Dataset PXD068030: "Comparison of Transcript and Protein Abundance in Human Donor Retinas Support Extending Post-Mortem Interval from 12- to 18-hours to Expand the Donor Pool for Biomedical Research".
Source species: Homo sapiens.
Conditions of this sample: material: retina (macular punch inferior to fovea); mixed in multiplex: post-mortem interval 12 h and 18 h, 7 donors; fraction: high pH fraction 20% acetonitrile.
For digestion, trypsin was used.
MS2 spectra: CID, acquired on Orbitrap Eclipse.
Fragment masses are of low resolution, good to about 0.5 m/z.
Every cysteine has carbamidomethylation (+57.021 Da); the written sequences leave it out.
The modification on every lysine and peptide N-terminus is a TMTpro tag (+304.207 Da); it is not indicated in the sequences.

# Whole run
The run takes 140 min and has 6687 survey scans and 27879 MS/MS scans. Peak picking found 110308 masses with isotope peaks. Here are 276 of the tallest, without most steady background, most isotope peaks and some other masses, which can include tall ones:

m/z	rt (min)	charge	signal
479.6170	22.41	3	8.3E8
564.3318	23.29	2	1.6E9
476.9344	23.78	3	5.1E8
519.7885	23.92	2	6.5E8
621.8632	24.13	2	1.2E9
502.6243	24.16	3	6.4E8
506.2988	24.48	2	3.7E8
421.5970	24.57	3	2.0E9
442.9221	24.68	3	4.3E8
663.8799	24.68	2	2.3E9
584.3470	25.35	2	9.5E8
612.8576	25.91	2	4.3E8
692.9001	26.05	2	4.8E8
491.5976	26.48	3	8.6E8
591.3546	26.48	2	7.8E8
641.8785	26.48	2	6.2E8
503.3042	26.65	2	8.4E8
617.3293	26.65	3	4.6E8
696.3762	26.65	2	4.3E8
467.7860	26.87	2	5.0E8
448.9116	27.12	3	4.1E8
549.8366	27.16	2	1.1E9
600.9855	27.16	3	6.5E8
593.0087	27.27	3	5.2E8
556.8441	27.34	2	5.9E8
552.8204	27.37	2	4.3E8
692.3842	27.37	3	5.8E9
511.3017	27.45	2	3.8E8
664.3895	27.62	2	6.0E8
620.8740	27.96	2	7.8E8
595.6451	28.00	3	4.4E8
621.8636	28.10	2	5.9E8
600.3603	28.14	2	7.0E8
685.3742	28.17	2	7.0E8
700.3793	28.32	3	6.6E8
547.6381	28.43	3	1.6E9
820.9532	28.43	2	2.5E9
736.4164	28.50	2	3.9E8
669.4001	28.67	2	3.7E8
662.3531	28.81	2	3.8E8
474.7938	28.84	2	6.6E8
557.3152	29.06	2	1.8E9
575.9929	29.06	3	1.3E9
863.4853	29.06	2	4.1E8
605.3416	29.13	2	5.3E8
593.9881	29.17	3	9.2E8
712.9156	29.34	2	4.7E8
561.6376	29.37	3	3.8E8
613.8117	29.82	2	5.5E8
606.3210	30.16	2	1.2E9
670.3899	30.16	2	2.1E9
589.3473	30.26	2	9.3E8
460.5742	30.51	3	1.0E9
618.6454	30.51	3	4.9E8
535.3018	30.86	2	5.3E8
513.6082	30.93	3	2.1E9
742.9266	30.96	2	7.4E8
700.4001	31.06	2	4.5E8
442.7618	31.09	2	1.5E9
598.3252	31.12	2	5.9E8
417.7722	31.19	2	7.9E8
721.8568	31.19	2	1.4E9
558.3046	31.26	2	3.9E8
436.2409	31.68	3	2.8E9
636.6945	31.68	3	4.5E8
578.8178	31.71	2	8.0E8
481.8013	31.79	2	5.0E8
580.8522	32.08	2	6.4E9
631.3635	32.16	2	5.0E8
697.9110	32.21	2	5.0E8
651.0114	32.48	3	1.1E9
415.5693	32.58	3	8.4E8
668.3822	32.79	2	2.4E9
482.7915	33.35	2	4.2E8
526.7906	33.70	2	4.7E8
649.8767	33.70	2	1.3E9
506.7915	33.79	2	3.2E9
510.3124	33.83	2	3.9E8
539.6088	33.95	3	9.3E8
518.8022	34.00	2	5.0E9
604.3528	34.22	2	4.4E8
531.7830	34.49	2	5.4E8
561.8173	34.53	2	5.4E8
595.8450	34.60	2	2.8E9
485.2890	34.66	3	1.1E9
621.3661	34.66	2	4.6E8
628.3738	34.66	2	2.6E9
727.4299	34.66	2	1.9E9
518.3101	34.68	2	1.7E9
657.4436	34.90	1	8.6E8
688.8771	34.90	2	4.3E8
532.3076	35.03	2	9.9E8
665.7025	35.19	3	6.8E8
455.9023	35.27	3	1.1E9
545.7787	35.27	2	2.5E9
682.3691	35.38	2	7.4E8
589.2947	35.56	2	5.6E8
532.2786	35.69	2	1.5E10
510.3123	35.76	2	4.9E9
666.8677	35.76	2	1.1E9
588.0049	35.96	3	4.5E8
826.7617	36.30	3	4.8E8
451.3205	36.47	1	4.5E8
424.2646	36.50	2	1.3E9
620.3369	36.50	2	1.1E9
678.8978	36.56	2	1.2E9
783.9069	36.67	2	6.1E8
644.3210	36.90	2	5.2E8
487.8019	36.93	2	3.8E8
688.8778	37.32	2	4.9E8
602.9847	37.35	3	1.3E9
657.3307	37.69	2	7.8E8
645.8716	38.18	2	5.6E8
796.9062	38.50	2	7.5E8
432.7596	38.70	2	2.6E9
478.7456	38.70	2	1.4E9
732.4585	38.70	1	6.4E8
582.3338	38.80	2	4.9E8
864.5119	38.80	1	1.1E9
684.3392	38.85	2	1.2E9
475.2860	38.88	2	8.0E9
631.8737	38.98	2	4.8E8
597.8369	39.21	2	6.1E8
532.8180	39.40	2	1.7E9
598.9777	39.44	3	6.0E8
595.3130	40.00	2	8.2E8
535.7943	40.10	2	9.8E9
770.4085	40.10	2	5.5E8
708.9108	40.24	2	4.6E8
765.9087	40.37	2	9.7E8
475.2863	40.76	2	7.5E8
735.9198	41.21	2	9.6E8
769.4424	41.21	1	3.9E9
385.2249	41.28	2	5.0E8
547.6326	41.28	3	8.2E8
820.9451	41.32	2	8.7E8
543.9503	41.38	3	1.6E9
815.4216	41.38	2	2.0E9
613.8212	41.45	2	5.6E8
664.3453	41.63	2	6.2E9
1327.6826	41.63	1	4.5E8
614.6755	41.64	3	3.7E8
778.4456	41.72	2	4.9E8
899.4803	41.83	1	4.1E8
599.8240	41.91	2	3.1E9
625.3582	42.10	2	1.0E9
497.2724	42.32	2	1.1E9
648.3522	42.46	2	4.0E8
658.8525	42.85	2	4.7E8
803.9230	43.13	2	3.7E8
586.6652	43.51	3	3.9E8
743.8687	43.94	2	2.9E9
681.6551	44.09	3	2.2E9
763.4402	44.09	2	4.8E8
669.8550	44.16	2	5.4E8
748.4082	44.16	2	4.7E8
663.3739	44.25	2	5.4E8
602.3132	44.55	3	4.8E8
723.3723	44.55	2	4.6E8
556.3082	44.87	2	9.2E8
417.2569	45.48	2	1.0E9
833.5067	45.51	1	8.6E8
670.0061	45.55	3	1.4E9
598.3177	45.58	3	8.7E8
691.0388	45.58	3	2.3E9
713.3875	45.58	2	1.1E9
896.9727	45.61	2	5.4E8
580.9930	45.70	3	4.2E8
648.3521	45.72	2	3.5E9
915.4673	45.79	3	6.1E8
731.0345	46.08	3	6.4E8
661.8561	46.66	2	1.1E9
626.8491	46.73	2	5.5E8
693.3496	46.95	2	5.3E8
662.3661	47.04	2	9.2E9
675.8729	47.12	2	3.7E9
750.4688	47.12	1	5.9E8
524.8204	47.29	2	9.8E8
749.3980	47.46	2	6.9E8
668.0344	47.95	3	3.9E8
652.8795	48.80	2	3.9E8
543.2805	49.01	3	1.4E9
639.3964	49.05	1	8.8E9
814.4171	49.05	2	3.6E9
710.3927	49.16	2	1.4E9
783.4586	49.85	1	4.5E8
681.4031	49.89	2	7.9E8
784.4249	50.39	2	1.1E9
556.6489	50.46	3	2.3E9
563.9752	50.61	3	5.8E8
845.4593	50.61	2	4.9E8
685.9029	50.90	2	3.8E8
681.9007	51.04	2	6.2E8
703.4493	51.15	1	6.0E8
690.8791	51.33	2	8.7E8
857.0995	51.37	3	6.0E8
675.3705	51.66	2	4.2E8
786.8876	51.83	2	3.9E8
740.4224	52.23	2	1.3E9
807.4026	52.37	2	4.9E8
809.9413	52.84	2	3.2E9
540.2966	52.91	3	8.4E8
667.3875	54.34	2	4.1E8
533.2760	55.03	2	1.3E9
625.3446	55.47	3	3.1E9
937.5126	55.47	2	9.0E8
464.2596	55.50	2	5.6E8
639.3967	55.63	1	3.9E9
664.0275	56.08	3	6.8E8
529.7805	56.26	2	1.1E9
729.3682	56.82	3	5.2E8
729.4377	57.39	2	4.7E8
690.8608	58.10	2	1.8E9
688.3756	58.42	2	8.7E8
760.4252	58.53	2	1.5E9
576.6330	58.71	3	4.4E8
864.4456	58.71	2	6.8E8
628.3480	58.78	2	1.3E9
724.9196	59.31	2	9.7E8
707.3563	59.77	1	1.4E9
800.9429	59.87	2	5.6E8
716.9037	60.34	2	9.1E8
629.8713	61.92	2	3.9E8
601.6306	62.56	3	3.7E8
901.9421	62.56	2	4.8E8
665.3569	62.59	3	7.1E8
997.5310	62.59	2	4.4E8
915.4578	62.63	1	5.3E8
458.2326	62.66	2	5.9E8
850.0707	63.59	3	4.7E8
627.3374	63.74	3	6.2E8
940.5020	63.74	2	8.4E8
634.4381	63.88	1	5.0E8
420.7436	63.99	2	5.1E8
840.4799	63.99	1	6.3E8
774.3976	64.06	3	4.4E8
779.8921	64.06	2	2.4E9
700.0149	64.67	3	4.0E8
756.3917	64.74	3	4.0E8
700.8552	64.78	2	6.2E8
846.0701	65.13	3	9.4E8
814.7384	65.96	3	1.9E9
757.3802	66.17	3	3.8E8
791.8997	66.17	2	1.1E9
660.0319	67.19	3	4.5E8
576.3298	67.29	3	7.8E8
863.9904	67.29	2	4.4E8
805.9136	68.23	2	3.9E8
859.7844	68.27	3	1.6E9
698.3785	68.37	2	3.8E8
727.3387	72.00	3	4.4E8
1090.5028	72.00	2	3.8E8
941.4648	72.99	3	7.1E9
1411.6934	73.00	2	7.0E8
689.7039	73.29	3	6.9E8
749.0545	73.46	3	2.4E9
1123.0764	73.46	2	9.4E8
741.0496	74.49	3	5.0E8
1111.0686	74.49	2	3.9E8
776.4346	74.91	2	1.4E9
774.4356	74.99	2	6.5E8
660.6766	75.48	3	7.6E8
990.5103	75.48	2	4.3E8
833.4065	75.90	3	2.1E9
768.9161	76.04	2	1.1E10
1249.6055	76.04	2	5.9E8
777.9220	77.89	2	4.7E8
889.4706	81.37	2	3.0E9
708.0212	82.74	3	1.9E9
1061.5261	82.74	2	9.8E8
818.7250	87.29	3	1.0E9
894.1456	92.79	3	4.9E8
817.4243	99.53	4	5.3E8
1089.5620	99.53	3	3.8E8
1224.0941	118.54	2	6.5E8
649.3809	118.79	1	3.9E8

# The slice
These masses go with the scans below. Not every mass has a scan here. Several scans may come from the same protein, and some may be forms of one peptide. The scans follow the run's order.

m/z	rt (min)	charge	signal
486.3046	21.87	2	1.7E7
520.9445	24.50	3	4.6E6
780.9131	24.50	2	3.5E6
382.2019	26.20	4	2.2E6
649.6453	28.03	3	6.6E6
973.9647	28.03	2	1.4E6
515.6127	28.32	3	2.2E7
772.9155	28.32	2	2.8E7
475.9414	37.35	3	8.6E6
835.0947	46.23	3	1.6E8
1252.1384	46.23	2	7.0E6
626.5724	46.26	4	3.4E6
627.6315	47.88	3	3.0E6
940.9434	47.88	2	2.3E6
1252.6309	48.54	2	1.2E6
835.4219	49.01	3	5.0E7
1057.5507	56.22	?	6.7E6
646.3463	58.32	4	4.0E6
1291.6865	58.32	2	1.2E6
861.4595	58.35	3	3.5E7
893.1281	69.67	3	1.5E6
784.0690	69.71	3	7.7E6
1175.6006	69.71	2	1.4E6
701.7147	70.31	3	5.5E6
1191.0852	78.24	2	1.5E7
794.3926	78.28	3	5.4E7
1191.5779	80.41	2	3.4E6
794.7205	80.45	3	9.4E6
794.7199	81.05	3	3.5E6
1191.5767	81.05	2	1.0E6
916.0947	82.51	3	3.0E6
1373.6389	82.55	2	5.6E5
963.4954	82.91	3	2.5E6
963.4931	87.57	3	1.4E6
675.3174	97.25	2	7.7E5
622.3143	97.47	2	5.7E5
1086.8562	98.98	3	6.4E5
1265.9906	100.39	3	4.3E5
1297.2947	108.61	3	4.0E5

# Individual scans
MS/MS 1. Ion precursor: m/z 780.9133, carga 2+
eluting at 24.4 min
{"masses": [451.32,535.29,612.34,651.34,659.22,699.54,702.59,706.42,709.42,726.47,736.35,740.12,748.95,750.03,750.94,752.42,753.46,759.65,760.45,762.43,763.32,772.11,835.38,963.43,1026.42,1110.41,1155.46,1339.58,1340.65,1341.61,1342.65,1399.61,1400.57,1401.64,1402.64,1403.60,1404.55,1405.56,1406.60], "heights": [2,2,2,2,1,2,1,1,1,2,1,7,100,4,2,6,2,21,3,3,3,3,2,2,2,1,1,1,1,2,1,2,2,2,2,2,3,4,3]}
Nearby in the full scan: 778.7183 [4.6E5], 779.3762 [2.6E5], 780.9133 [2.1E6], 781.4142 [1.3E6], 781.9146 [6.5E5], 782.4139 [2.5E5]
Suggested sequence: TEGNEQM(+15.99)K
Confidence: 90%
From: Small glutamine-rich tetratricopeptide repeat-containing protein alpha (SGTA, O43765)
What each peak is:
451.32 → y1
535.29 → b2
772.11 → precursor-H2O²⁺
835.38 → b5
963.43 → b6
1026.42 → y6

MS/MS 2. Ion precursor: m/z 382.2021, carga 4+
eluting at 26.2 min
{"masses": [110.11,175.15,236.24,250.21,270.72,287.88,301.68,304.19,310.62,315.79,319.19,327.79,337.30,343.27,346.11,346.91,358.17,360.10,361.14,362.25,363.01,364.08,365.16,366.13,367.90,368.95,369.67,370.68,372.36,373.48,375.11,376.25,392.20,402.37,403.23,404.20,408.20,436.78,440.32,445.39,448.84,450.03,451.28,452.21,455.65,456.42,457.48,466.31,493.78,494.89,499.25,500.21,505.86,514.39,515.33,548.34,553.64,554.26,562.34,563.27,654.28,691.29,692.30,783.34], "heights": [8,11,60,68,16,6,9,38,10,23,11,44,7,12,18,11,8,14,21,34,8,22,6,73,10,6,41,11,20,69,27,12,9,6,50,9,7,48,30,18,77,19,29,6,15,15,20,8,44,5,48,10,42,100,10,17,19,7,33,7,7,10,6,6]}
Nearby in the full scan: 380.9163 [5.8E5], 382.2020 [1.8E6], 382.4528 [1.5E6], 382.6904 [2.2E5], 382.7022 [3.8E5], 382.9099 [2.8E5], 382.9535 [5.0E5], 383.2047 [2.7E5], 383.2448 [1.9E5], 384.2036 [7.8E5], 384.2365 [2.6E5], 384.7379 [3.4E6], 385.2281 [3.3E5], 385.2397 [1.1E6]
Suggested sequence: GHMLENHVER
Confidence: 99%
From: Inter-alpha-trypsin inhibitor heavy chain H1 (ITIH1, P19827)
What each peak is:
110.11 → H immonium
175.15 → y1
250.21 → b2²⁺
270.72 → y4²⁺
304.19 → y2
315.79 → b3²⁺
327.79 → y5²⁺
362.25 → b1
372.36 → b4²⁺
392.20 → y6²⁺
403.23 → y3
404.20 → y3 M+1
436.78 → b5²⁺
448.84 → y7²⁺
493.78 → b6²⁺
499.25 → b2
500.21 → b2 M+1
514.39 → y8²⁺
562.34 → b7²⁺
654.28 → y5
783.34 → y6

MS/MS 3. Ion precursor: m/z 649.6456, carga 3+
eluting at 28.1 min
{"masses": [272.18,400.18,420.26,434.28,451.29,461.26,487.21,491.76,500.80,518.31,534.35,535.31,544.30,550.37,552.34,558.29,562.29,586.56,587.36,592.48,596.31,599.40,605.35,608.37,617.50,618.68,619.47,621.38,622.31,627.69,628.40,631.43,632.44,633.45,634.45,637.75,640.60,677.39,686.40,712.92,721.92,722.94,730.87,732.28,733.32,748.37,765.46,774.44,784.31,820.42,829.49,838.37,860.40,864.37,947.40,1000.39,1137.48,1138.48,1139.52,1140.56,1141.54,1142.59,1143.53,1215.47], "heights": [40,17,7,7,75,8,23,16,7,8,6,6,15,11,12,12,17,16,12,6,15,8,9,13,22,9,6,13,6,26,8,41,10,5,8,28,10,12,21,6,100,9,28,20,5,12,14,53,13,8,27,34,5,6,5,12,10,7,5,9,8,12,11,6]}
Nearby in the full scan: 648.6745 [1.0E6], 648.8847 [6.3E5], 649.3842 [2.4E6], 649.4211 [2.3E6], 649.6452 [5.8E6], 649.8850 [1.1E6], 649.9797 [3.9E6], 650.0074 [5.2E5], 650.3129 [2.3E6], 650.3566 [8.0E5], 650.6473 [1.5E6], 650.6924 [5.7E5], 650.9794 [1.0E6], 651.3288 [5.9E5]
Suggested sequence: GVCYSESQSSASQPR
Confidence: 99%
From: H(+)/Cl(-) exchange transporter 6 (CLCN6, P51797)
What each peak is:
272.18 → y2
400.18 → y3
461.26 → b2
487.21 → y4
544.30 → b7²⁺
558.29 → y5
599.40 → b8-H2O²⁺
608.37 → b8²⁺
621.38 → b3
622.31 → b3 M+1
686.40 → b10-H2O²⁺
721.92 → b11-H2O²⁺
730.87 → b11²⁺
732.28 → y7
733.32 → y7 M+1
765.46 → b12-H2O²⁺
774.44 → b12²⁺
784.31 → b4
829.49 → b13-H2O²⁺
838.37 → b13²⁺
860.40 → y8
947.40 → y9
1000.39 → b6
1215.47 → b8

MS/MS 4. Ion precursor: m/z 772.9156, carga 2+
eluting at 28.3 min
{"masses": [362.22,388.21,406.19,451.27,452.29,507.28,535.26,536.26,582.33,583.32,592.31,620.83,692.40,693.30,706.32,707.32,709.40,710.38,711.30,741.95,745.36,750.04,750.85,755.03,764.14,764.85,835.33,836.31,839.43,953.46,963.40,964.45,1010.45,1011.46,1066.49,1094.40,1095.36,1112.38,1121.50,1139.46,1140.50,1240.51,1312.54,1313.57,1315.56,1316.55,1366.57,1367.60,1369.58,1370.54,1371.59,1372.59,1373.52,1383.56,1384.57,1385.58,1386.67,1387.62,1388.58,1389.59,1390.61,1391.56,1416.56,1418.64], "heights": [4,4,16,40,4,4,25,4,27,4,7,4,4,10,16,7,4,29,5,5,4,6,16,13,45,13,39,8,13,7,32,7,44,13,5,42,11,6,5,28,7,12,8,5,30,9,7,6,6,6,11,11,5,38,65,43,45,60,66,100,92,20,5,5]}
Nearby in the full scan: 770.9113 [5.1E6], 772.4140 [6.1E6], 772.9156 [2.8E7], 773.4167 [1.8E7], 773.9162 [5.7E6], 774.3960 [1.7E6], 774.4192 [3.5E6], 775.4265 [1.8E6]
Compared with scan 1, the neutral mass is about 16.00 Da lighter. Shared peaks include scan 1's b2, b5, b6 and y1. Moved by the same mass: scan 1's y6 to 1010.45.
Suggested sequence: TEGNEQMK
Confidence: 99%
From: Small glutamine-rich tetratricopeptide repeat-containing protein alpha (SGTA, O43765)
What each peak is:
406.19 → b1
451.27 → y1
452.29 → y1 M+1
507.28 → a2
535.26 → b2
536.26 → b2 M+1
582.33 → y2
583.32 → y2 M+1
592.31 → b3
692.40 → y3-H2O
693.30 → y3-NH3
706.32 → b4
707.32 → b4 M+1
710.38 → y3
711.30 → y3 M+1
764.14 → precursor-H2O²⁺
764.85 → precursor-NH3²⁺
835.33 → b5
836.31 → b5 M+1
839.43 → y4
953.46 → y5
963.40 → b6
964.45 → b6 M+1
1010.45 → y6
1011.46 → y6 M+1
1066.49 → a7
1094.40 → b7
1095.36 → b7 M+1
1121.50 → y7-H2O
1139.46 → y7
1140.50 → y7 M+1

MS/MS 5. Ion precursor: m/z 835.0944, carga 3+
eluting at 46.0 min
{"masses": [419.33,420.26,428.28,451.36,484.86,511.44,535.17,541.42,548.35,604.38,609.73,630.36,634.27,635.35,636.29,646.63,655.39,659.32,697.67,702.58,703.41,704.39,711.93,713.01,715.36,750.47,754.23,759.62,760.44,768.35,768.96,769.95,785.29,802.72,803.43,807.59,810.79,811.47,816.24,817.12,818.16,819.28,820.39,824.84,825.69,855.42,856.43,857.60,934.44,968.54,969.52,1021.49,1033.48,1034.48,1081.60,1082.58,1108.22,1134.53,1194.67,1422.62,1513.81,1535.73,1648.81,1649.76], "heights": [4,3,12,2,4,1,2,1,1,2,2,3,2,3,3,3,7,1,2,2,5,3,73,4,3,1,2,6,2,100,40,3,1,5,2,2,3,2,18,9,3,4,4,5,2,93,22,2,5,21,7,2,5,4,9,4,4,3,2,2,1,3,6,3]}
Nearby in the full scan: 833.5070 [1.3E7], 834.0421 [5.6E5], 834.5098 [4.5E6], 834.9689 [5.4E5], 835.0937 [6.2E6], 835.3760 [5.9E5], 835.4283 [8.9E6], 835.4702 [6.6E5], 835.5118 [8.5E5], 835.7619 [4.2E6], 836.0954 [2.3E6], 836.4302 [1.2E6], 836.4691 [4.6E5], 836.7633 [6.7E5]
Suggested sequence: NTNDANSCQIIIPQNQVNR
Confidence: 99%
From: Rab GDP dissociation inhibitor alpha (GDI1, P31150) (or a close relative)
What each peak is:
419.33 → b1
428.28 → y7²⁺
484.86 → y8²⁺
630.36 → y5
655.39 → b9²⁺
711.93 → b10²⁺
768.35 → b11²⁺
803.43 → b5-NH3
816.24 → b12-H2O²⁺
820.39 → b5
824.84 → b12²⁺
855.42 → y7
856.43 → y7 M+1
934.44 → b6
968.54 → y8
969.52 → y8 M+1
1021.49 → b7
1081.60 → y9
1082.58 → y9 M+1
1108.22 → b17²⁺
1194.67 → y10
1422.62 → b10
1535.73 → b11
1648.81 → b12
1649.76 → b12 M+1

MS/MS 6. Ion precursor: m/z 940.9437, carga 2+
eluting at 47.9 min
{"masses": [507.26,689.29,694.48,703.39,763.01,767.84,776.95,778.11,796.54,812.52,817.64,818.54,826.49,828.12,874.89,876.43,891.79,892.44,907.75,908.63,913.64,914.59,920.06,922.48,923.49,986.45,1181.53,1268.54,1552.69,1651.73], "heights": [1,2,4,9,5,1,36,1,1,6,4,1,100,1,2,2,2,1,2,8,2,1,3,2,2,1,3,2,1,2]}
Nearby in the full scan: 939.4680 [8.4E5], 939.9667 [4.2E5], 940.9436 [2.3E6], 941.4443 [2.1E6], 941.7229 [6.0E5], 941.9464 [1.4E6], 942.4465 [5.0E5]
Suggested sequence: SDVMNNSESHFVPN
Confidence: 99%
From: Peripherin-2 (PRPH2, P23942)
What each peak is:
507.26 → b2
694.48 → b10-H2O²⁺
703.39 → b10²⁺
776.95 → b11²⁺
812.52 → y7-NH3
826.49 → b12²⁺
1181.53 → b8
1268.54 → b9
1552.69 → b11
1651.73 → b12

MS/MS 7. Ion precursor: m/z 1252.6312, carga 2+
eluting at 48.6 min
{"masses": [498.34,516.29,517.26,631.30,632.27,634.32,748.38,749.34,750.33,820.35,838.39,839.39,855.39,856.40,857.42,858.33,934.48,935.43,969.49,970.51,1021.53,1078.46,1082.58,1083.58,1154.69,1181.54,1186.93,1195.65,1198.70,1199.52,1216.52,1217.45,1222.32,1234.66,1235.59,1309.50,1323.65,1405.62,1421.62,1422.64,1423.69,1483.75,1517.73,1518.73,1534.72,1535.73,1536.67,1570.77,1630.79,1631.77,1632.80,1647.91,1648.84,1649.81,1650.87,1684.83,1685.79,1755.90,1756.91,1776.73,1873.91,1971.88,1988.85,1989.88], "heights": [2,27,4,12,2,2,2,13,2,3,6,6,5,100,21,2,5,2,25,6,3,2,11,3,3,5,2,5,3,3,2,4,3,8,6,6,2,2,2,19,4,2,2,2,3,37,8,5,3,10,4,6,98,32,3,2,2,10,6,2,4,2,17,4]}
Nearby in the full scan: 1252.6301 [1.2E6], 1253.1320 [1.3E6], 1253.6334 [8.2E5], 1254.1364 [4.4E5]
Relative to scan 5, the neutral mass is about 0.99 Da heavier. Shared peaks include that scan's b5, b6, b7, b10, b11 and b12.
Suggested sequence: NTNDANSCQIIIPQN(+0.98)QVNR
Confidence: 95%
From: Rab GDP dissociation inhibitor alpha (GDI1, P31150) (or a close relative)
What each peak is:
498.34 → y4-H2O
516.29 → y4
517.26 → y4 M+1
631.30 → y5
632.27 → y5 M+1
634.32 → b3
749.34 → b4
750.33 → b4 M+1
820.35 → b5
838.39 → y7-H2O
839.39 → y7-NH3
856.40 → y7
857.42 → y7 M+1
934.48 → b6
935.43 → b6 M+1
969.49 → y8
970.51 → y8 M+1
1021.53 → b7
1082.58 → y9
1083.58 → y9 M+1
1181.54 → b8
1195.65 → y10
1309.50 → b9
1323.65 → y11
1405.62 → b10-NH3
1422.64 → b10
1423.69 → b10 M+1
1483.75 → y12
1517.73 → b11-H2O
1535.73 → b11
1536.67 → b11 M+1
1570.77 → y13
1630.79 → b12-H2O
1631.77 → b12-NH3
1632.80 → b12-NH3 M+1
1648.84 → b12
1649.81 → b12 M+1
1684.83 → y14
1685.79 → y14 M+1
1755.90 → y15
1756.91 → y15 M+1
1873.91 → b14
1971.88 → b15-NH3
1988.85 → b15
1989.88 → b15 M+1

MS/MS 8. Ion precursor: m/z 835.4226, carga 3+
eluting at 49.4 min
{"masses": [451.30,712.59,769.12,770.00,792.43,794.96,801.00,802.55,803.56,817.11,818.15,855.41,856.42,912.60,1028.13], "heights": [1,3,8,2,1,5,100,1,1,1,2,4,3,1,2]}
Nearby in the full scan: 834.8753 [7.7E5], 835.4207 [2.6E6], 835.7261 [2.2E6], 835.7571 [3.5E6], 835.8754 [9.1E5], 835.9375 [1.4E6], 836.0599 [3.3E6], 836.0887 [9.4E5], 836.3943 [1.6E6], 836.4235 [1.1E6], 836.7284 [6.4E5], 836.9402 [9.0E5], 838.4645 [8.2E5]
Suggested sequence: NTNDAN(+0.98)SCQIIIPQNQVNR
Confidence: 20%
Alternatives: NTN(+0.98)DANSCQIIIPQNQVNR (prob. 15%); N(+0.98)TNDANSCQIIIPQNQVNR (prob. 10%)
Same sequence; the site is what is uncertain.
From: Rab GDP dissociation inhibitor alpha (GDI1, P31150) (or a close relative), if the peptide is right
What each peak is, taking the likeliest candidate:
712.59 → b10²⁺
769.12 → b11²⁺
855.41 → y7

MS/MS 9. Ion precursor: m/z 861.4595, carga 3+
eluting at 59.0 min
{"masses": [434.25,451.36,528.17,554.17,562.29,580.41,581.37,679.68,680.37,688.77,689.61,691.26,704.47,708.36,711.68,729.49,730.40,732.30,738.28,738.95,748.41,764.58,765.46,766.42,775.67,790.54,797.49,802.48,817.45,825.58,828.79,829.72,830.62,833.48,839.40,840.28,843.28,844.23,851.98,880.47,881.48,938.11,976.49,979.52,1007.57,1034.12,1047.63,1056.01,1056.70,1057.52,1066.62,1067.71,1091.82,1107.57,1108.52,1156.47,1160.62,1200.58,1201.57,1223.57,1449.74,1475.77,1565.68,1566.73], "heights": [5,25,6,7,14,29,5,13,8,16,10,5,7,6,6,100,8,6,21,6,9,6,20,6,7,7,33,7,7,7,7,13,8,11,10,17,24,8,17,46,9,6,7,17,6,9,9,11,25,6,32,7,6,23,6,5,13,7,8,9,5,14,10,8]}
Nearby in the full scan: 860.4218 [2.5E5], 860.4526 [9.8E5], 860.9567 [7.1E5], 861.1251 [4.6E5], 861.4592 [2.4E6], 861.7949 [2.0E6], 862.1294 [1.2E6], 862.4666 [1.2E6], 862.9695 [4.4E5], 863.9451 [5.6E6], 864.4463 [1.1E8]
Suggested sequence: EQPPGYAIDTVQVN(+0.98)GQEK
Confidence: 98%
From: Mitochondrial Rho GTPase 2 (RHOT2, Q8IXI1)
What each peak is:
451.36 → y1
562.29 → b2
580.41 → y2
581.37 → y2 M+1
688.77 → b10²⁺
708.36 → y3
729.49 → b11-H2O²⁺
738.28 → b11²⁺ or b4-H2O
748.41 → y4-NH3
765.46 → y4
766.42 → y4 M+1
802.48 → b12²⁺
851.98 → b13²⁺
880.47 → y5
881.48 → y5 M+1
938.11 → b15²⁺
976.49 → b6
979.52 → y6
1047.63 → b7
1066.62 → b17²⁺
1107.57 → y7
1108.52 → y7 M+1
1160.62 → b8
1475.77 → b11

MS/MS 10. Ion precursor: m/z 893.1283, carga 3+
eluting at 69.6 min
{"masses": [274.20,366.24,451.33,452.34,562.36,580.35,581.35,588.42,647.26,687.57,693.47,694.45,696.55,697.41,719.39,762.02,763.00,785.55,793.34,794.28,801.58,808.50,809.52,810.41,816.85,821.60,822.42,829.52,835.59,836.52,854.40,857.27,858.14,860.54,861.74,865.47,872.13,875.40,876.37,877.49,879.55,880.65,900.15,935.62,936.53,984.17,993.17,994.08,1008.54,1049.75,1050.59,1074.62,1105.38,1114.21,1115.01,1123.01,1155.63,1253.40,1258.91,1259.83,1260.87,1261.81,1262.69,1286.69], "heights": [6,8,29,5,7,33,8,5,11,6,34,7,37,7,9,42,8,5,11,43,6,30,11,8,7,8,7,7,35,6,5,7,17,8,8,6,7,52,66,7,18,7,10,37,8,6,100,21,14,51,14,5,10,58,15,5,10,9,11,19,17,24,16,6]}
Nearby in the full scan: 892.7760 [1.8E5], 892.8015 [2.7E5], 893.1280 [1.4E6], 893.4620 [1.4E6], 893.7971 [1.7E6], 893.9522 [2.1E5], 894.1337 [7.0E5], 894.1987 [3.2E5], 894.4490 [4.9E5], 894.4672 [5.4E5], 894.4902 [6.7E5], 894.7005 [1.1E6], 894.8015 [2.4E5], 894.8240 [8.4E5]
Suggested sequence: QRDEQLTSEMFEADLEK
Confidence: 99%
From: G kinase-anchoring protein 1 (GKAP1, Q5VSY0)
What each peak is:
451.33 → y1
452.34 → y1 M+1
562.36 → y2-H2O
580.35 → y2
581.35 → y2 M+1
588.42 → b7²⁺
693.47 → y3
694.45 → y3 M+1
696.55 → b9²⁺
762.02 → b10²⁺
808.50 → y4
809.52 → y4 M+1
835.59 → b11²⁺
879.55 → y5
880.65 → y5 M+1
900.15 → b12²⁺
935.62 → b13²⁺
984.17 → b14-H2O²⁺
993.17 → b14²⁺
1008.54 → y6
1049.75 → b15²⁺
1074.62 → b6
1114.21 → b16²⁺
1123.01 → y16²⁺
1155.63 → y7
1286.69 → y8

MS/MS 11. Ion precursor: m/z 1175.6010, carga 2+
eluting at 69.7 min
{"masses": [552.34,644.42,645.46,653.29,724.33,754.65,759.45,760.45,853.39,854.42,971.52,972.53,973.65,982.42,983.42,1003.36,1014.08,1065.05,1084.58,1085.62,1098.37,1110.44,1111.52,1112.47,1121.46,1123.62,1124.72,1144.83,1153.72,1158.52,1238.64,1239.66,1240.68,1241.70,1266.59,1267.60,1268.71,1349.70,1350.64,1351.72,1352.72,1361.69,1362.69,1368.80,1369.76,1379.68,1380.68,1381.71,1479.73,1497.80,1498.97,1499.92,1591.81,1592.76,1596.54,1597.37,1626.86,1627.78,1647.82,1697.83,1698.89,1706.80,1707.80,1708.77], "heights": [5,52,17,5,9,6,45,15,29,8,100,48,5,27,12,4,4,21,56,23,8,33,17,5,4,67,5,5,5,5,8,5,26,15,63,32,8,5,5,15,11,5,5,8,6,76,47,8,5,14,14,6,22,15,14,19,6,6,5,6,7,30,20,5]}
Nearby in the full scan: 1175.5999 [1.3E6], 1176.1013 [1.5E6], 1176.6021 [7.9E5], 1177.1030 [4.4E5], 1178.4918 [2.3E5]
Suggested sequence: SCTAEEQGVLPDDLSGVIR
Confidence: 99%
From: Guanine nucleotide-binding protein G(i) subunit alpha-2 (GNAI2, P04899)
What each peak is:
552.34 → b2
644.42 → y6
645.46 → y6 M+1
653.29 → b3
724.33 → b4
759.45 → y7
760.45 → y7 M+1
853.39 → b5
854.42 → b5 M+1
971.52 → y9
972.53 → y9 M+1
982.42 → b6
983.42 → b6 M+1
1084.58 → y10
1085.62 → y10 M+1
1110.44 → b7
1111.52 → b7 M+1
1238.64 → a9
1240.68 → y12
1241.70 → y12 M+1
1266.59 → b9
1267.60 → b9 M+1
1351.72 → y13-NH3 or a10
1361.69 → b10-H2O
1362.69 → b10-NH3
1368.80 → y13
1369.76 → y13 M+1
1379.68 → b10
1380.68 → b10 M+1
1479.73 → y14-H2O
1497.80 → y14
1498.97 → y14 M+1
1591.81 → b12
1592.76 → b12 M+1
1626.86 → y15
1627.78 → y15 M+1
1697.83 → y16
1698.89 → y16 M+1
1706.80 → b13
1707.80 → b13 M+1

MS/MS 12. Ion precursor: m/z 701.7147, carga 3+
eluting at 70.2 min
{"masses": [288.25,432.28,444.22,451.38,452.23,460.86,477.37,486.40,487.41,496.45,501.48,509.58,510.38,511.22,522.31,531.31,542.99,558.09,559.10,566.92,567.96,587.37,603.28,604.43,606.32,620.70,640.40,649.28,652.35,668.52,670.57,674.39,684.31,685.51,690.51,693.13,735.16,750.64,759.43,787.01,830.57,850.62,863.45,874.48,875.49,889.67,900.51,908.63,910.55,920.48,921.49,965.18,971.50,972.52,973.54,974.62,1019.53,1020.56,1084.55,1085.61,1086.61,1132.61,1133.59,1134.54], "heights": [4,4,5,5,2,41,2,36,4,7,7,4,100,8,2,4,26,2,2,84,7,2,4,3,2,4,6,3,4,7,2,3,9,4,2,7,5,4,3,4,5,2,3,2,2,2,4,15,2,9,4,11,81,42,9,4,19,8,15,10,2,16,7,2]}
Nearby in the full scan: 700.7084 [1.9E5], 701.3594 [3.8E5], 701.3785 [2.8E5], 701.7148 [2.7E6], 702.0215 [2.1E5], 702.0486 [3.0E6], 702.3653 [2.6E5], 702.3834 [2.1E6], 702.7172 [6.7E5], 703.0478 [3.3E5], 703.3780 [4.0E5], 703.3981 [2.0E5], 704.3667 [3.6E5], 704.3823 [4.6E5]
Compared with scan 11, this peptide measures about 247.07 Da lighter. The peaks in common include scan 11's y7, y9 and y10. Moved by the same mass: scan 11's b5 to 606.32 (b3 here), b7 to 863.45 (b5 here), b9 to 1019.53 (b7 here), b10 to 1132.61 (b8 here).
Suggested sequence: TAEEQGVLPDDLSGVIR
Confidence: 99%
From: Guanine nucleotide-binding protein G(i) subunit alpha-2 (GNAI2, P04899)
What each peak is:
288.25 → y2
444.22 → y4
460.86 → b6²⁺
486.40 → y9²⁺
510.38 → b7²⁺
531.31 → y5
542.99 → y10²⁺
566.92 → b8²⁺
606.32 → b3
759.43 → y7
787.01 → b12²⁺
863.45 → b5
874.48 → y8
908.63 → b15²⁺
920.48 → b6
921.49 → b6 M+1
965.18 → b16²⁺
971.50 → y9
972.52 → y9 M+1
1019.53 → b7
1020.56 → b7 M+1
1084.55 → y10
1085.61 → y10 M+1
1132.61 → b8
1133.59 → b8 M+1

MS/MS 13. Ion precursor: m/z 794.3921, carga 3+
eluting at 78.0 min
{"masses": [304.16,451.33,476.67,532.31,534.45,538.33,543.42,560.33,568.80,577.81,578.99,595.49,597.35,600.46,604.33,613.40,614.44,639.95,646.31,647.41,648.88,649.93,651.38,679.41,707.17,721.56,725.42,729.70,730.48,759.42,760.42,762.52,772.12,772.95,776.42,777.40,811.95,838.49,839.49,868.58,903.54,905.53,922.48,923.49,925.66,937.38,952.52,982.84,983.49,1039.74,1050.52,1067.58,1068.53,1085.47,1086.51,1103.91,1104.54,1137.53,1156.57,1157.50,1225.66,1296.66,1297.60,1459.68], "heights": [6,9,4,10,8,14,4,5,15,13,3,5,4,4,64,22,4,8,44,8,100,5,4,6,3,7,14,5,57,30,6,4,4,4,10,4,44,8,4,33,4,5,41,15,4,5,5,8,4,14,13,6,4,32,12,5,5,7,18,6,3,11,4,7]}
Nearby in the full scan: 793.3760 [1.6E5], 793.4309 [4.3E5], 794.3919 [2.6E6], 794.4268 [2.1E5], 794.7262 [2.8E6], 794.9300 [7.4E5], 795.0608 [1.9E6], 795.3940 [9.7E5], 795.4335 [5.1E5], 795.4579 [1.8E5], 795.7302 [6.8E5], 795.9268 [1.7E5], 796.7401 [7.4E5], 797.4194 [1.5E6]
Suggested sequence: EYQLNDSAAYYLNDLER
Confidence: 99%
From: Guanine nucleotide-binding protein G(i) subunit alpha-2 (GNAI2, P04899)
What each peak is:
304.16 → y2
532.31 → y4
543.42 → y8²⁺
577.81 → b7²⁺
597.35 → b2
604.33 → b8-H2O²⁺
613.40 → b8²⁺
639.95 → b9-H2O²⁺
646.31 → y5
647.41 → y5 M+1
648.88 → b9²⁺
721.56 → b10-H2O²⁺
725.42 → b3
730.48 → b10²⁺
759.42 → y6
760.42 → y6 M+1
811.95 → b11²⁺
838.49 → b4
839.49 → b4 M+1
868.58 → b12²⁺
905.53 → y7-NH3
922.48 → y7
923.49 → y7 M+1
925.66 → b13²⁺
952.52 → b5
982.84 → b14²⁺
1039.74 → b15²⁺
1050.52 → b6-NH3
1067.58 → b6
1085.47 → y8
1086.51 → y8 M+1
1137.53 → b7-NH3
1156.57 → y9
1157.50 → y9 M+1
1225.66 → b8
1296.66 → b9
1459.68 → b10

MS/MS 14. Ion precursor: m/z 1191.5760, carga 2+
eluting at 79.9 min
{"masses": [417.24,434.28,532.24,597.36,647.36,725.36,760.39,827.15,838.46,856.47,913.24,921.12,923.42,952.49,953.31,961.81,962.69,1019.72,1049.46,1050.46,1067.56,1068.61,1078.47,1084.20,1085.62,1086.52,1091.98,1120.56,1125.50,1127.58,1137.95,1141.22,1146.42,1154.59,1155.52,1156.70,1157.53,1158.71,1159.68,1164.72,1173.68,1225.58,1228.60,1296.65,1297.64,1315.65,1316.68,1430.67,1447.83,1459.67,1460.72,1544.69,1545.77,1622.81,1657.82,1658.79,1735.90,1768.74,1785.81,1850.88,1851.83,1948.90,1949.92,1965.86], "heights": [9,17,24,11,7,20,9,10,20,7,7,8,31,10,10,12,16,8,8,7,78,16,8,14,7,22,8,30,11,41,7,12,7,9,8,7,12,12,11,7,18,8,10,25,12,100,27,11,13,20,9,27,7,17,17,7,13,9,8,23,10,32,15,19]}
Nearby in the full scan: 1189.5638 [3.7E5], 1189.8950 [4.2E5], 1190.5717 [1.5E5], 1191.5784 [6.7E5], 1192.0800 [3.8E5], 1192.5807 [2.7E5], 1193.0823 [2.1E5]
Relative to scan 13, this peptide measures about 0.98 Da heavier. Recurring here: that scan's b3, b4, b5, b6, b8, b9, b10 and y4.
Suggested sequence: EYQLNDSAAYYLN(+0.98)DLER
Confidence: 99%
From: Guanine nucleotide-binding protein G(i) subunit alpha-2 (GNAI2, P04899)
What each peak is:
417.24 → y3
434.28 → b1
532.24 → y4
597.36 → b2
647.36 → y5
725.36 → b3
760.39 → y6
838.46 → b4
923.42 → y7
952.49 → b5
1049.46 → b6-H2O
1067.56 → b6
1068.61 → b6 M+1
1086.52 → y8
1154.59 → b7
1155.52 → b7 M+1
1157.53 → y9
1225.58 → b8
1228.60 → y10
1296.65 → b9
1315.65 → y11
1316.68 → y11 M+1
1430.67 → y12
1459.67 → b10
1460.72 → b10 M+1
1544.69 → y13
1545.77 → y13 M+1
1622.81 → b11
1657.82 → y14
1658.79 → y14 M+1
1735.90 → b12
1768.74 → y15-NH3
1785.81 → y15
1850.88 → b13
1851.83 → b13 M+1
1948.90 → y16
1949.92 → y16 M+1
1965.86 → b14

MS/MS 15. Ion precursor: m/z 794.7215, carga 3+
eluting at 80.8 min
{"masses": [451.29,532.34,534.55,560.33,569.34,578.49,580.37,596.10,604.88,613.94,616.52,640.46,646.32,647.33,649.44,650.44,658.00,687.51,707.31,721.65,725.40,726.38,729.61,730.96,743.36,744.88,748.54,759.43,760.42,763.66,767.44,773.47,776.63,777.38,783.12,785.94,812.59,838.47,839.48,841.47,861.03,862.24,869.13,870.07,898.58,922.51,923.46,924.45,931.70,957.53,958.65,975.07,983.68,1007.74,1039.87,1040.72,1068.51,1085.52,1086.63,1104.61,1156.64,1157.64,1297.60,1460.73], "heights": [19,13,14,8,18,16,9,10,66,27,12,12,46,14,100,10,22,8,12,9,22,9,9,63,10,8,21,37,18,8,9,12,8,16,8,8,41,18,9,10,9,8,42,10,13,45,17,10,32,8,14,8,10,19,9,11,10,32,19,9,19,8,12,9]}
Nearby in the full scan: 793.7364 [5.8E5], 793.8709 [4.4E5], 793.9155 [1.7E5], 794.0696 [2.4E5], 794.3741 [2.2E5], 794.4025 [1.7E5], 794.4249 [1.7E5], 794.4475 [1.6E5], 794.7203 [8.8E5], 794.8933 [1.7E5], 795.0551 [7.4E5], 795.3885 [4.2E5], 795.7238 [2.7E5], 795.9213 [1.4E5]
Same neutral mass as scan 14, in a different charge state. A modification may sit on another residue here, which would move the fragments between the two sites. Recurring here: that scan's b3, b4 and y4.
Suggested sequence: EYQLN(+0.98)DSAAYYLNDLER
Confidence: 85%
Alternatives: EYQ(+0.98)LNDSAAYYLNDLER (prob. 5%)
Same sequence; the site is what is uncertain.
From: Guanine nucleotide-binding protein G(i) subunit alpha-2 (GNAI2, P04899)
What each peak is, taking the likeliest candidate:
532.34 → y4
569.34 → a2
604.88 → b8-H2O²⁺
613.94 → b8²⁺
640.46 → b9-H2O²⁺
646.32 → y5
647.33 → y5 M+1
649.44 → b9²⁺
658.00 → y11²⁺
725.40 → b3
726.38 → b3 M+1
730.96 → b10²⁺
759.43 → y6
760.42 → y6 M+1
812.59 → b11²⁺
838.47 → b4
839.48 → b4 M+1
869.13 → b12²⁺
922.51 → y7
923.46 → y7 M+1
975.07 → y16²⁺
983.68 → b14²⁺
1068.51 → b6
1085.52 → y8
1086.63 → y8 M+1
1104.61 → b16²⁺
1156.64 → y9
1157.64 → y9 M+1
1297.60 → b9
1460.73 → b10

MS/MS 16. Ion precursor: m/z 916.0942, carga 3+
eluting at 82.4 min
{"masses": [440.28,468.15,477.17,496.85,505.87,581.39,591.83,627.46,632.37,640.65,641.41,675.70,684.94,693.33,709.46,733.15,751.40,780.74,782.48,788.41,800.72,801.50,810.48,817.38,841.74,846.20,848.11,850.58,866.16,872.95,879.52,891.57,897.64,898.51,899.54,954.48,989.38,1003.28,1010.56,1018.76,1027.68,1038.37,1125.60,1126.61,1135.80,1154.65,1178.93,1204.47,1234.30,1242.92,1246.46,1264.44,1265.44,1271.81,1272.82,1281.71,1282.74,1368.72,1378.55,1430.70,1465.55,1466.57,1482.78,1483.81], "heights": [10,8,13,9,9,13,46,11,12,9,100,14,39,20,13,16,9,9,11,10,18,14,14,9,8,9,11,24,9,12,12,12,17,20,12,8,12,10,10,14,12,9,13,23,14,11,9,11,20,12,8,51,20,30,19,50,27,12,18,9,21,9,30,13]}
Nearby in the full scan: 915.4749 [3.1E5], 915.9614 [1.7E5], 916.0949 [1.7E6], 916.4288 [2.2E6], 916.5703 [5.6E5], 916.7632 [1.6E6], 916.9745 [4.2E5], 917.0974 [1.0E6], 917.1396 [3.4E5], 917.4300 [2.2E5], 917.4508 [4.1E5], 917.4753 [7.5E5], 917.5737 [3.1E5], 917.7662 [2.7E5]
Suggested sequence: YLQTSLDGVSNPEESESESQGW
Confidence: 99%
From: Peripherin-2 (PRPH2, P23942)
What each peak is:
440.28 → a1
477.17 → y4
581.39 → b2
591.83 → b8²⁺
641.41 → b9²⁺
684.94 → b10²⁺
693.33 → y6
709.46 → b3
782.48 → a4
810.48 → b4
879.52 → b5-H2O
897.64 → b5
1010.56 → b6
1027.68 → b16²⁺
1038.37 → y9
1125.60 → b7
1126.61 → b18-H2O²⁺
1135.80 → b18²⁺
1154.65 → a8
1234.30 → b20-H2O²⁺
1264.44 → y11
1265.44 → y11 M+1
1271.81 → b21²⁺
1281.71 → b9
1282.74 → b9 M+1
1368.72 → b10
1378.55 → y12
1465.55 → y13
1466.57 → y13 M+1
1482.78 → b11
1483.81 → b11 M+1

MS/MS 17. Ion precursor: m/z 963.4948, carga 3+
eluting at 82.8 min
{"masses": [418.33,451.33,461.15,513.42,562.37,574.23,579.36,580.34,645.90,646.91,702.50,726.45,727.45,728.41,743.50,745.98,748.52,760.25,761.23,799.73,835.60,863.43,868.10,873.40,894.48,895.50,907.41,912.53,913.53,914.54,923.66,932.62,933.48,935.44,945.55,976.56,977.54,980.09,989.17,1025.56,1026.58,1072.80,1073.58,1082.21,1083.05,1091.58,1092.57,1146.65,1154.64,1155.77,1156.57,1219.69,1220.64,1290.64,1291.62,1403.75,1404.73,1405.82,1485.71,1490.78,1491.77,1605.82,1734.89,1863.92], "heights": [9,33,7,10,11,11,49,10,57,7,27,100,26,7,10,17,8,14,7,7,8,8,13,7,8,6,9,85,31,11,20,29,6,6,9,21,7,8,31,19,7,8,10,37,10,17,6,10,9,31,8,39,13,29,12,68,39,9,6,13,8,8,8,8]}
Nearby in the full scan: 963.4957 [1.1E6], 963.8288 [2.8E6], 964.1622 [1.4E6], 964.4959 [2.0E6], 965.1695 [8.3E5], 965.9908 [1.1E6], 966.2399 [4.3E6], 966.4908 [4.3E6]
Suggested sequence: LSDQDLDQALSDEELN(+0.98)AFQK
Confidence: 95%
From: Mitochondrial Rho GTPase 2 (RHOT2, Q8IXI1)
What each peak is:
418.33 → b1
451.33 → y1
513.42 → y6²⁺
562.37 → y2-NH3
579.36 → y2
580.34 → y2 M+1
645.90 → b9²⁺
702.50 → b10²⁺
726.45 → y3
727.45 → y3 M+1
743.50 → y10²⁺
745.98 → b11²⁺
748.52 → b4
799.73 → y11²⁺
835.60 → y12²⁺
863.43 → b5
868.10 → b13²⁺
894.48 → y5-H2O
912.53 → y5
913.53 → y5 M+1
923.66 → b14-H2O²⁺
932.62 → b14²⁺
976.56 → b6
977.54 → b6 M+1
980.09 → b15-H2O²⁺
989.17 → b15²⁺
1025.56 → y6
1026.58 → y6 M+1
1073.58 → b7-H2O
1082.21 → b17²⁺
1091.58 → b7
1092.57 → b7 M+1
1146.65 → b18-H2O²⁺
1154.64 → y7
1155.77 → b18²⁺
1219.69 → b19²⁺ or b8
1290.64 → b9
1291.62 → b9 M+1
1403.75 → b10
1404.73 → b10 M+1
1485.71 → y10
1490.78 → b11
1491.77 → b11 M+1
1605.82 → b12
1734.89 → b13
1863.92 → b14

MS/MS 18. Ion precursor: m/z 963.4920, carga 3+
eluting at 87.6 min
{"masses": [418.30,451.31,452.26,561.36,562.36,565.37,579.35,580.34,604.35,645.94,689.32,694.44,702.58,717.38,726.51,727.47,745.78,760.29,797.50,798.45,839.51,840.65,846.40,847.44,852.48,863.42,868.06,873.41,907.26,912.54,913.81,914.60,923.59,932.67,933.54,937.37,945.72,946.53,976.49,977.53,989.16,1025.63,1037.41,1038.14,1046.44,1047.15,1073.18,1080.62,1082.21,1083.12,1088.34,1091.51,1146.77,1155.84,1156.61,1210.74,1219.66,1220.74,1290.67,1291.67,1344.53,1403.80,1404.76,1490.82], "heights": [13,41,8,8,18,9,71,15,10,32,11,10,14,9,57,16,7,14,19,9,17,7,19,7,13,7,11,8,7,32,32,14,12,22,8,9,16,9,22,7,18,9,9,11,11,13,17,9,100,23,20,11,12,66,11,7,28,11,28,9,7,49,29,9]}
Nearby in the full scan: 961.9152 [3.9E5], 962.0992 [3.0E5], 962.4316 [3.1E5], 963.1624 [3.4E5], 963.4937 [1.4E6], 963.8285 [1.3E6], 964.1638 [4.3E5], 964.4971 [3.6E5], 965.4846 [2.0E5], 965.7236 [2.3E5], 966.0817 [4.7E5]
Same precursor as scan 17, but 5 min later. The peaks in common include that scan's b15²⁺, b17²⁺, b18²⁺, y1, y2, y3, y5 and y6.
Suggested sequence: LSDQDLDQALSDEELN(+0.98)AFQK
Confidence: 98%
From: Mitochondrial Rho GTPase 2 (RHOT2, Q8IXI1)
What each peak is:
418.30 → b1
451.31 → y1
452.26 → y1 M+1
561.36 → y2-H2O
562.36 → y2-NH3
579.35 → y2
580.34 → y2 M+1
645.94 → b9²⁺
702.58 → b10²⁺
726.51 → y3
727.47 → y3 M+1
745.78 → b11²⁺
797.50 → y4
798.45 → y4 M+1
846.40 → b5-NH3
847.44 → b5-NH3 M+1
863.42 → b5
868.06 → b13²⁺
912.54 → y5
923.59 → b14-H2O²⁺
932.67 → b14²⁺
976.49 → b6
977.53 → b6 M+1
989.16 → b15²⁺
1025.63 → y6
1046.44 → b16²⁺
1073.18 → b17-H2O²⁺
1082.21 → b17²⁺
1091.51 → b7
1146.77 → b18-H2O²⁺
1155.84 → b18²⁺
1210.74 → b19-H2O²⁺
1219.66 → b8
1220.74 → b8 M+1
1290.67 → b9
1291.67 → b9 M+1
1403.80 → b10
1404.76 → b10 M+1
1490.82 → b11

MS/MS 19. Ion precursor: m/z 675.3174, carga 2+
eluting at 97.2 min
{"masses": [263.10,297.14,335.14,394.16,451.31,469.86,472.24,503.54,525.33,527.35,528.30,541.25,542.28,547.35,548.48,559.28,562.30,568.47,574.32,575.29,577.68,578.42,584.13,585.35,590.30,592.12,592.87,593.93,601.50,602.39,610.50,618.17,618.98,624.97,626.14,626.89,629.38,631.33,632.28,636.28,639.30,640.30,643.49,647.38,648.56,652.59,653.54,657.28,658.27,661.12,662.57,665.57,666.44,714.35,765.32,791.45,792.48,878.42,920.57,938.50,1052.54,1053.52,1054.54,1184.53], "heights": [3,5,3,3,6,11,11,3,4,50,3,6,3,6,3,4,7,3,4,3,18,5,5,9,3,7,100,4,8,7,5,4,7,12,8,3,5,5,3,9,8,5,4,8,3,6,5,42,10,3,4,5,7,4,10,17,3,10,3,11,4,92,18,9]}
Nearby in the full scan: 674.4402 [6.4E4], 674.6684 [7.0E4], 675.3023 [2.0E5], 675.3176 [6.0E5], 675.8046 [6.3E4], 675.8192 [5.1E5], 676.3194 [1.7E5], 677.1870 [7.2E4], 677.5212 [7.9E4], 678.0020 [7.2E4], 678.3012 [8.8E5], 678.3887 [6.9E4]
Suggested sequence: LEDEFDMF
Confidence: 99%
From: Target of Myb1 membrane trafficking protein (TOM1, O60784)
What each peak is:
297.14 → y2
394.16 → y3-H2O
541.25 → y4-H2O
547.35 → b2
559.28 → y4
662.57 → b3
666.44 → precursor-H2O²⁺
791.45 → b4
792.48 → b4 M+1
920.57 → b5-H2O
938.50 → b5
1053.52 → b6
1054.54 → b6 M+1
1184.53 → b7

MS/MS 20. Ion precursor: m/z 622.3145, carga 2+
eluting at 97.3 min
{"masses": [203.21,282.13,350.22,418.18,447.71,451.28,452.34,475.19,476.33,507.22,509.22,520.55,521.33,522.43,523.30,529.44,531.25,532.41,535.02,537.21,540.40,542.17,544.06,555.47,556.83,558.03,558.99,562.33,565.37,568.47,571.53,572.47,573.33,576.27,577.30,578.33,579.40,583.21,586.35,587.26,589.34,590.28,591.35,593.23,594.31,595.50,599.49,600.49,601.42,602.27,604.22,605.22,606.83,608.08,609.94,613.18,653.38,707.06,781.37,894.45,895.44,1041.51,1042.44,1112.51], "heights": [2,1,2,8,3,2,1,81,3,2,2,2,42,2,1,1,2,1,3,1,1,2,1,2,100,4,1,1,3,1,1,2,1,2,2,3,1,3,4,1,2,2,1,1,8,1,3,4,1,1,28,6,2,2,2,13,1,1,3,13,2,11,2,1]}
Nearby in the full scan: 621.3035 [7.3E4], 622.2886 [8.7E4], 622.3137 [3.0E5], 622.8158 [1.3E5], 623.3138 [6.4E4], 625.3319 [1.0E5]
Suggested sequence: DDDMLFAL
Confidence: 90%
From: Target of Myb1 membrane trafficking protein (TOM1, O60784)
What each peak is:
203.21 → y2
350.22 → y3
507.22 → a2
576.27 → y5-H2O
594.31 → y5
595.50 → y5 M+1
613.18 → precursor-H2O²⁺
781.37 → b4
894.45 → b5
895.44 → b5 M+1
1041.51 → b6
1042.44 → b6 M+1

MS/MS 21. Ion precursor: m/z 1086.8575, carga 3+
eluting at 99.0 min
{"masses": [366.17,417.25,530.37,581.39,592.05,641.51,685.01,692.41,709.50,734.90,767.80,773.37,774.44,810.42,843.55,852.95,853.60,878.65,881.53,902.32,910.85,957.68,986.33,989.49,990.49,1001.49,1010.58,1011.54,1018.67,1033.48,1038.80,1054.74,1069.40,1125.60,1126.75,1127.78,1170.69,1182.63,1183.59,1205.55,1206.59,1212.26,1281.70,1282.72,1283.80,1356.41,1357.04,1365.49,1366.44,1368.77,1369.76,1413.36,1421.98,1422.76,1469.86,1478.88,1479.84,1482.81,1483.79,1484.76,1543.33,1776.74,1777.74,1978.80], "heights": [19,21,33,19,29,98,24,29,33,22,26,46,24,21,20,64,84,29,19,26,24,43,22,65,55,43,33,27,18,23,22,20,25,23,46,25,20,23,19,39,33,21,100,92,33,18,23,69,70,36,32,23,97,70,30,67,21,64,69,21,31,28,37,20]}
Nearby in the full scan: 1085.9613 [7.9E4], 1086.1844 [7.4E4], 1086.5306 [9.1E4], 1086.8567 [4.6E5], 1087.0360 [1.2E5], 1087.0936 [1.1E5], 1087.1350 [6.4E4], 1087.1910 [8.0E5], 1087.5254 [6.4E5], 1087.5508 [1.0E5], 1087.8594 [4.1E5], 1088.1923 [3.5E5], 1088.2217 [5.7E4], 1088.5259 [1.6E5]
Against scan 16, the neutral mass is about 512.29 Da heavier. The peaks in common include scan 16's b4, b6, b7, b8²⁺, b9, b10, b10²⁺ and b11. Moved by the same mass: scan 16's y6 to 1205.55 (y10 here), y11 to 1776.74 (y15 here).
Suggested sequence: YLQTSLDGVSNPEESESESQ(+0.98)GWLLER
Confidence: 95%
From: Peripherin-2 (PRPH2, P23942)
What each peak is:
417.25 → y3
530.37 → y4
581.39 → b2
592.05 → b8²⁺
685.01 → b10²⁺
692.41 → b3-NH3
709.50 → b3
773.37 → y6
774.44 → y6 M+1
810.42 → b4
902.32 → y7
989.49 → y8 or y17²⁺
1010.58 → b6
1018.67 → b16-H2O²⁺
1038.80 → y18²⁺
1125.60 → b7
1126.75 → b18-H2O²⁺
1182.63 → b8
1183.59 → b8 M+1
1205.55 → y10
1206.59 → y10 M+1
1281.70 → b9
1282.72 → b9 M+1
1356.41 → b22-H2O²⁺
1365.49 → b22²⁺
1368.77 → b10
1369.76 → b10 M+1
1421.98 → b23²⁺
1482.81 → b11
1483.79 → b11 M+1
1776.74 → y15
1777.74 → y15 M+1

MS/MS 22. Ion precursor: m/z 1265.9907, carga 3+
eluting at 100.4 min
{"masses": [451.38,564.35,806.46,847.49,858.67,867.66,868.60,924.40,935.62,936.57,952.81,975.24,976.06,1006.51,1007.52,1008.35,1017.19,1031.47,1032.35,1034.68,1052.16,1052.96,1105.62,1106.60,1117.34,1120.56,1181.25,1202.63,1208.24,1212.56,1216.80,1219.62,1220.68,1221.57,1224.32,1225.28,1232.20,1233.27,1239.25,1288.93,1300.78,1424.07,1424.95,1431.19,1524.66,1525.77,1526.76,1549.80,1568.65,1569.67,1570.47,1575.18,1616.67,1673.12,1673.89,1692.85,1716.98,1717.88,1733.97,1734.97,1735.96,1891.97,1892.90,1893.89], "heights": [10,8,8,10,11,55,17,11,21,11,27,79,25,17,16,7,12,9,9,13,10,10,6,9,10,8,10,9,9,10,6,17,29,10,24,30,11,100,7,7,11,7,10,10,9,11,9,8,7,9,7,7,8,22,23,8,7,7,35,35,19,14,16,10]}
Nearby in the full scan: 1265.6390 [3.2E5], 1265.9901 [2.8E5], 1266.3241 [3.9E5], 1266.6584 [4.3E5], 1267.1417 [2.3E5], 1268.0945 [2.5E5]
Suggested sequence: EVLVEDMVSQEEAQGLPSSELDAVENQLK via the M+1 peak
Confidence: 95%
From: Zinc finger protein 24 (ZNF24, P17028)
What each peak is:
451.38 → y1
564.35 → y2
806.46 → y4
867.66 → y13²⁺
924.40 → y14²⁺
935.62 → y5
936.57 → y5 M+1
952.81 → y15²⁺
975.24 → b15²⁺
1031.47 → b16²⁺
1034.68 → y6
1052.16 → y17²⁺
1105.62 → y7
1120.56 → b7
1181.25 → y19²⁺
1202.63 → y8-H2O or b8-NH3
1219.62 → b8
1220.68 → y8
1221.57 → y8 M+1
1288.93 → y21²⁺
1431.19 → b24²⁺
1525.77 → y25²⁺
1549.80 → y11
1575.18 → y26²⁺
1616.67 → b27²⁺
1673.12 → b28²⁺ or y28-NH3²⁺
1692.85 → b12
1716.98 → y13-NH3
1717.88 → y13-NH3 M+1
1733.97 → y13
1734.97 → y13 M+1
1891.97 → b14
1892.90 → b14 M+1

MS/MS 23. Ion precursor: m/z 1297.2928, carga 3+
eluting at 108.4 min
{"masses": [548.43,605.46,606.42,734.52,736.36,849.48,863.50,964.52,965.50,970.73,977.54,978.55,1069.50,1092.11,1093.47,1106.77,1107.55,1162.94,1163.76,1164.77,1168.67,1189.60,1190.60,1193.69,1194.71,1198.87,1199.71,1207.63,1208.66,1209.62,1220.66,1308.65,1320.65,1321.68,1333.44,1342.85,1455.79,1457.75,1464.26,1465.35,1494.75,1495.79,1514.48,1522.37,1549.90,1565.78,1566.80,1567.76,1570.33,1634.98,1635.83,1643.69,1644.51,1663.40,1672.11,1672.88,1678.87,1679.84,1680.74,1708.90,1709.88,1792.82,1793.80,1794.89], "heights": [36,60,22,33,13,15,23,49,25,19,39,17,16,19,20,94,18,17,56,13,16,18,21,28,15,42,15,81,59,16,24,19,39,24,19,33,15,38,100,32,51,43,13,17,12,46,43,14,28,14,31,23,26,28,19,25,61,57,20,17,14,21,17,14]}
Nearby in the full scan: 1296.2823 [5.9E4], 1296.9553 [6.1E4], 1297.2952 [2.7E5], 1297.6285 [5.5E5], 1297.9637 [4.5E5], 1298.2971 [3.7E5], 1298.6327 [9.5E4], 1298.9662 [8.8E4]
Suggested sequence: ATDGSLQSEDWALNM(+15.99)EICDIINETEEGPK
Confidence: 99%
From: Target of Myb1 membrane trafficking protein (TOM1, O60784)
What each peak is:
548.43 → y2
605.46 → y3
606.42 → y3 M+1
734.52 → y4
736.36 → b5
849.48 → b6
863.50 → y5
964.52 → y6
965.50 → y6 M+1
970.73 → b15²⁺
977.54 → b7
978.55 → b7 M+1
1093.47 → y7
1106.77 → y16²⁺
1189.60 → y8-H2O or y18-H2O²⁺
1190.60 → y8-NH3
1193.69 → b9
1194.71 → b9 M+1
1198.87 → y18²⁺
1207.63 → y8
1208.66 → y8 M+1
1308.65 → b10
1320.65 → y9
1321.68 → y9 M+1
1494.75 → b11
1495.79 → b11 M+1
1514.48 → b24²⁺
1565.78 → b12
1566.80 → b12 M+1
1643.69 → b26²⁺
1672.11 → b27²⁺
1678.87 → b13
1679.84 → b13 M+1
1708.90 → y12
1709.88 → y12 M+1
1792.82 → b14
1793.80 → b14 M+1

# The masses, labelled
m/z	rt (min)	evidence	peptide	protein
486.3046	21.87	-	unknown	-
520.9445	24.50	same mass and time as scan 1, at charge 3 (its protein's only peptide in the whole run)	TEGNEQM(+15.99)K	SGTA (rests on one peptide)
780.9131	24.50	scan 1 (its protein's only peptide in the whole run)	TEGNEQM(+15.99)K	SGTA (rests on one peptide)
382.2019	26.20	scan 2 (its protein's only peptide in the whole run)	GHMLENHVER	ITIH1 (rests on one peptide)
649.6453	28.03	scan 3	GVCYSESQSSASQPR	CLCN6
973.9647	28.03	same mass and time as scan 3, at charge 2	GVCYSESQSSASQPR	CLCN6
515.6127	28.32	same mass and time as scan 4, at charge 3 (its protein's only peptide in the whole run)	TEGNEQMK	SGTA (rests on one peptide)
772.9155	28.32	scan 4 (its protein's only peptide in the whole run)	TEGNEQMK	SGTA (rests on one peptide)
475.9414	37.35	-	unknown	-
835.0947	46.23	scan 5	NTNDANSCQIIIPQNQVNR	GDI1 (or a close relative)
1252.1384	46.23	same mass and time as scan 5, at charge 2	NTNDANSCQIIIPQNQVNR	GDI1 (or a close relative)
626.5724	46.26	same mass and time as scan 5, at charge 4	NTNDANSCQIIIPQNQVNR	GDI1 (or a close relative)
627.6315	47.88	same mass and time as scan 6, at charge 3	SDVMNNSESHFVPN	PRPH2
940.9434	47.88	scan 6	SDVMNNSESHFVPN	PRPH2
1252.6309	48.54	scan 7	NTNDANSCQIIIPQN(+0.98)QVNR	GDI1 (or a close relative)
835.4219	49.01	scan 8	NTNDAN(+0.98)SCQIIIPQNQVNR (only a guess)	GDI1 (or a close relative), if the peptide is right
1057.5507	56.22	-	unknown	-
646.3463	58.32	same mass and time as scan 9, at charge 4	EQPPGYAIDTVQVN(+0.98)GQEK	RHOT2
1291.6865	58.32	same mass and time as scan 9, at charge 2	EQPPGYAIDTVQVN(+0.98)GQEK	RHOT2
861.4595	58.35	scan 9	EQPPGYAIDTVQVN(+0.98)GQEK	RHOT2
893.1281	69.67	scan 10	QRDEQLTSEMFEADLEK	GKAP1
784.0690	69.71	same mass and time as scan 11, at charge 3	SCTAEEQGVLPDDLSGVIR	GNAI2
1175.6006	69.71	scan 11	SCTAEEQGVLPDDLSGVIR	GNAI2
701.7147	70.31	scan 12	TAEEQGVLPDDLSGVIR	GNAI2
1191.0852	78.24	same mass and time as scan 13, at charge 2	EYQLNDSAAYYLNDLER	GNAI2
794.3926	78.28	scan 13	EYQLNDSAAYYLNDLER	GNAI2
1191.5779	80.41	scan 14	EYQLNDSAAYYLN(+0.98)DLER	GNAI2
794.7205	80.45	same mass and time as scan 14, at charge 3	EYQLNDSAAYYLN(+0.98)DLER	GNAI2
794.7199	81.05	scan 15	EYQLN(+0.98)DSAAYYLNDLER (site uncertain)	GNAI2
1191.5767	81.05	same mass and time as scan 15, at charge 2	EYQLN(+0.98)DSAAYYLNDLER (site uncertain)	GNAI2
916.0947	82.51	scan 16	YLQTSLDGVSNPEESESESQGW	PRPH2
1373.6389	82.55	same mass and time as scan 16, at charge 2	YLQTSLDGVSNPEESESESQGW	PRPH2
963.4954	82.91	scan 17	LSDQDLDQALSDEELN(+0.98)AFQK	RHOT2
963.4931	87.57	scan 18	LSDQDLDQALSDEELN(+0.98)AFQK	RHOT2
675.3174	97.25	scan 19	LEDEFDMF	TOM1
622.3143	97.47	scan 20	DDDMLFAL	TOM1
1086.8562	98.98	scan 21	YLQTSLDGVSNPEESESESQ(+0.98)GWLLER	PRPH2
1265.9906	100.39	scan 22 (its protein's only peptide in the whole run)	EVLVEDMVSQEEAQGLPSSELDAVENQLK via the M+1 peak	ZNF24 (rests on one peptide)
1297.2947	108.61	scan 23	ATDGSLQSEDWALNM(+15.99)EICDIINETEEGPK	TOM1

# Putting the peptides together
- Scans 6, 16 and 21: 3 peptides of Peripherin-2 (PRPH2, P23942). These scans cover residues 49-62 and 285-310 of its 346 residues.
- Scans 9, 17 and 18: 2 peptides of Mitochondrial Rho GTPase 2 (RHOT2, Q8IXI1). These scans cover residues 195-214 and 448-465 of its 618 residues.
- Scans 11, 12, 13, 14 and 15: 3 peptides of Guanine nucleotide-binding protein G(i) subunit alpha-2 (GNAI2, P04899). These scans cover residues 111-129 and 146-162 of its 355 residues.
- Scans 19, 20 and 23: 3 peptides of Target of Myb1 membrane trafficking protein (TOM1, O60784). These scans cover residues 20-48, 362-369 and 485-492 of its 492 residues.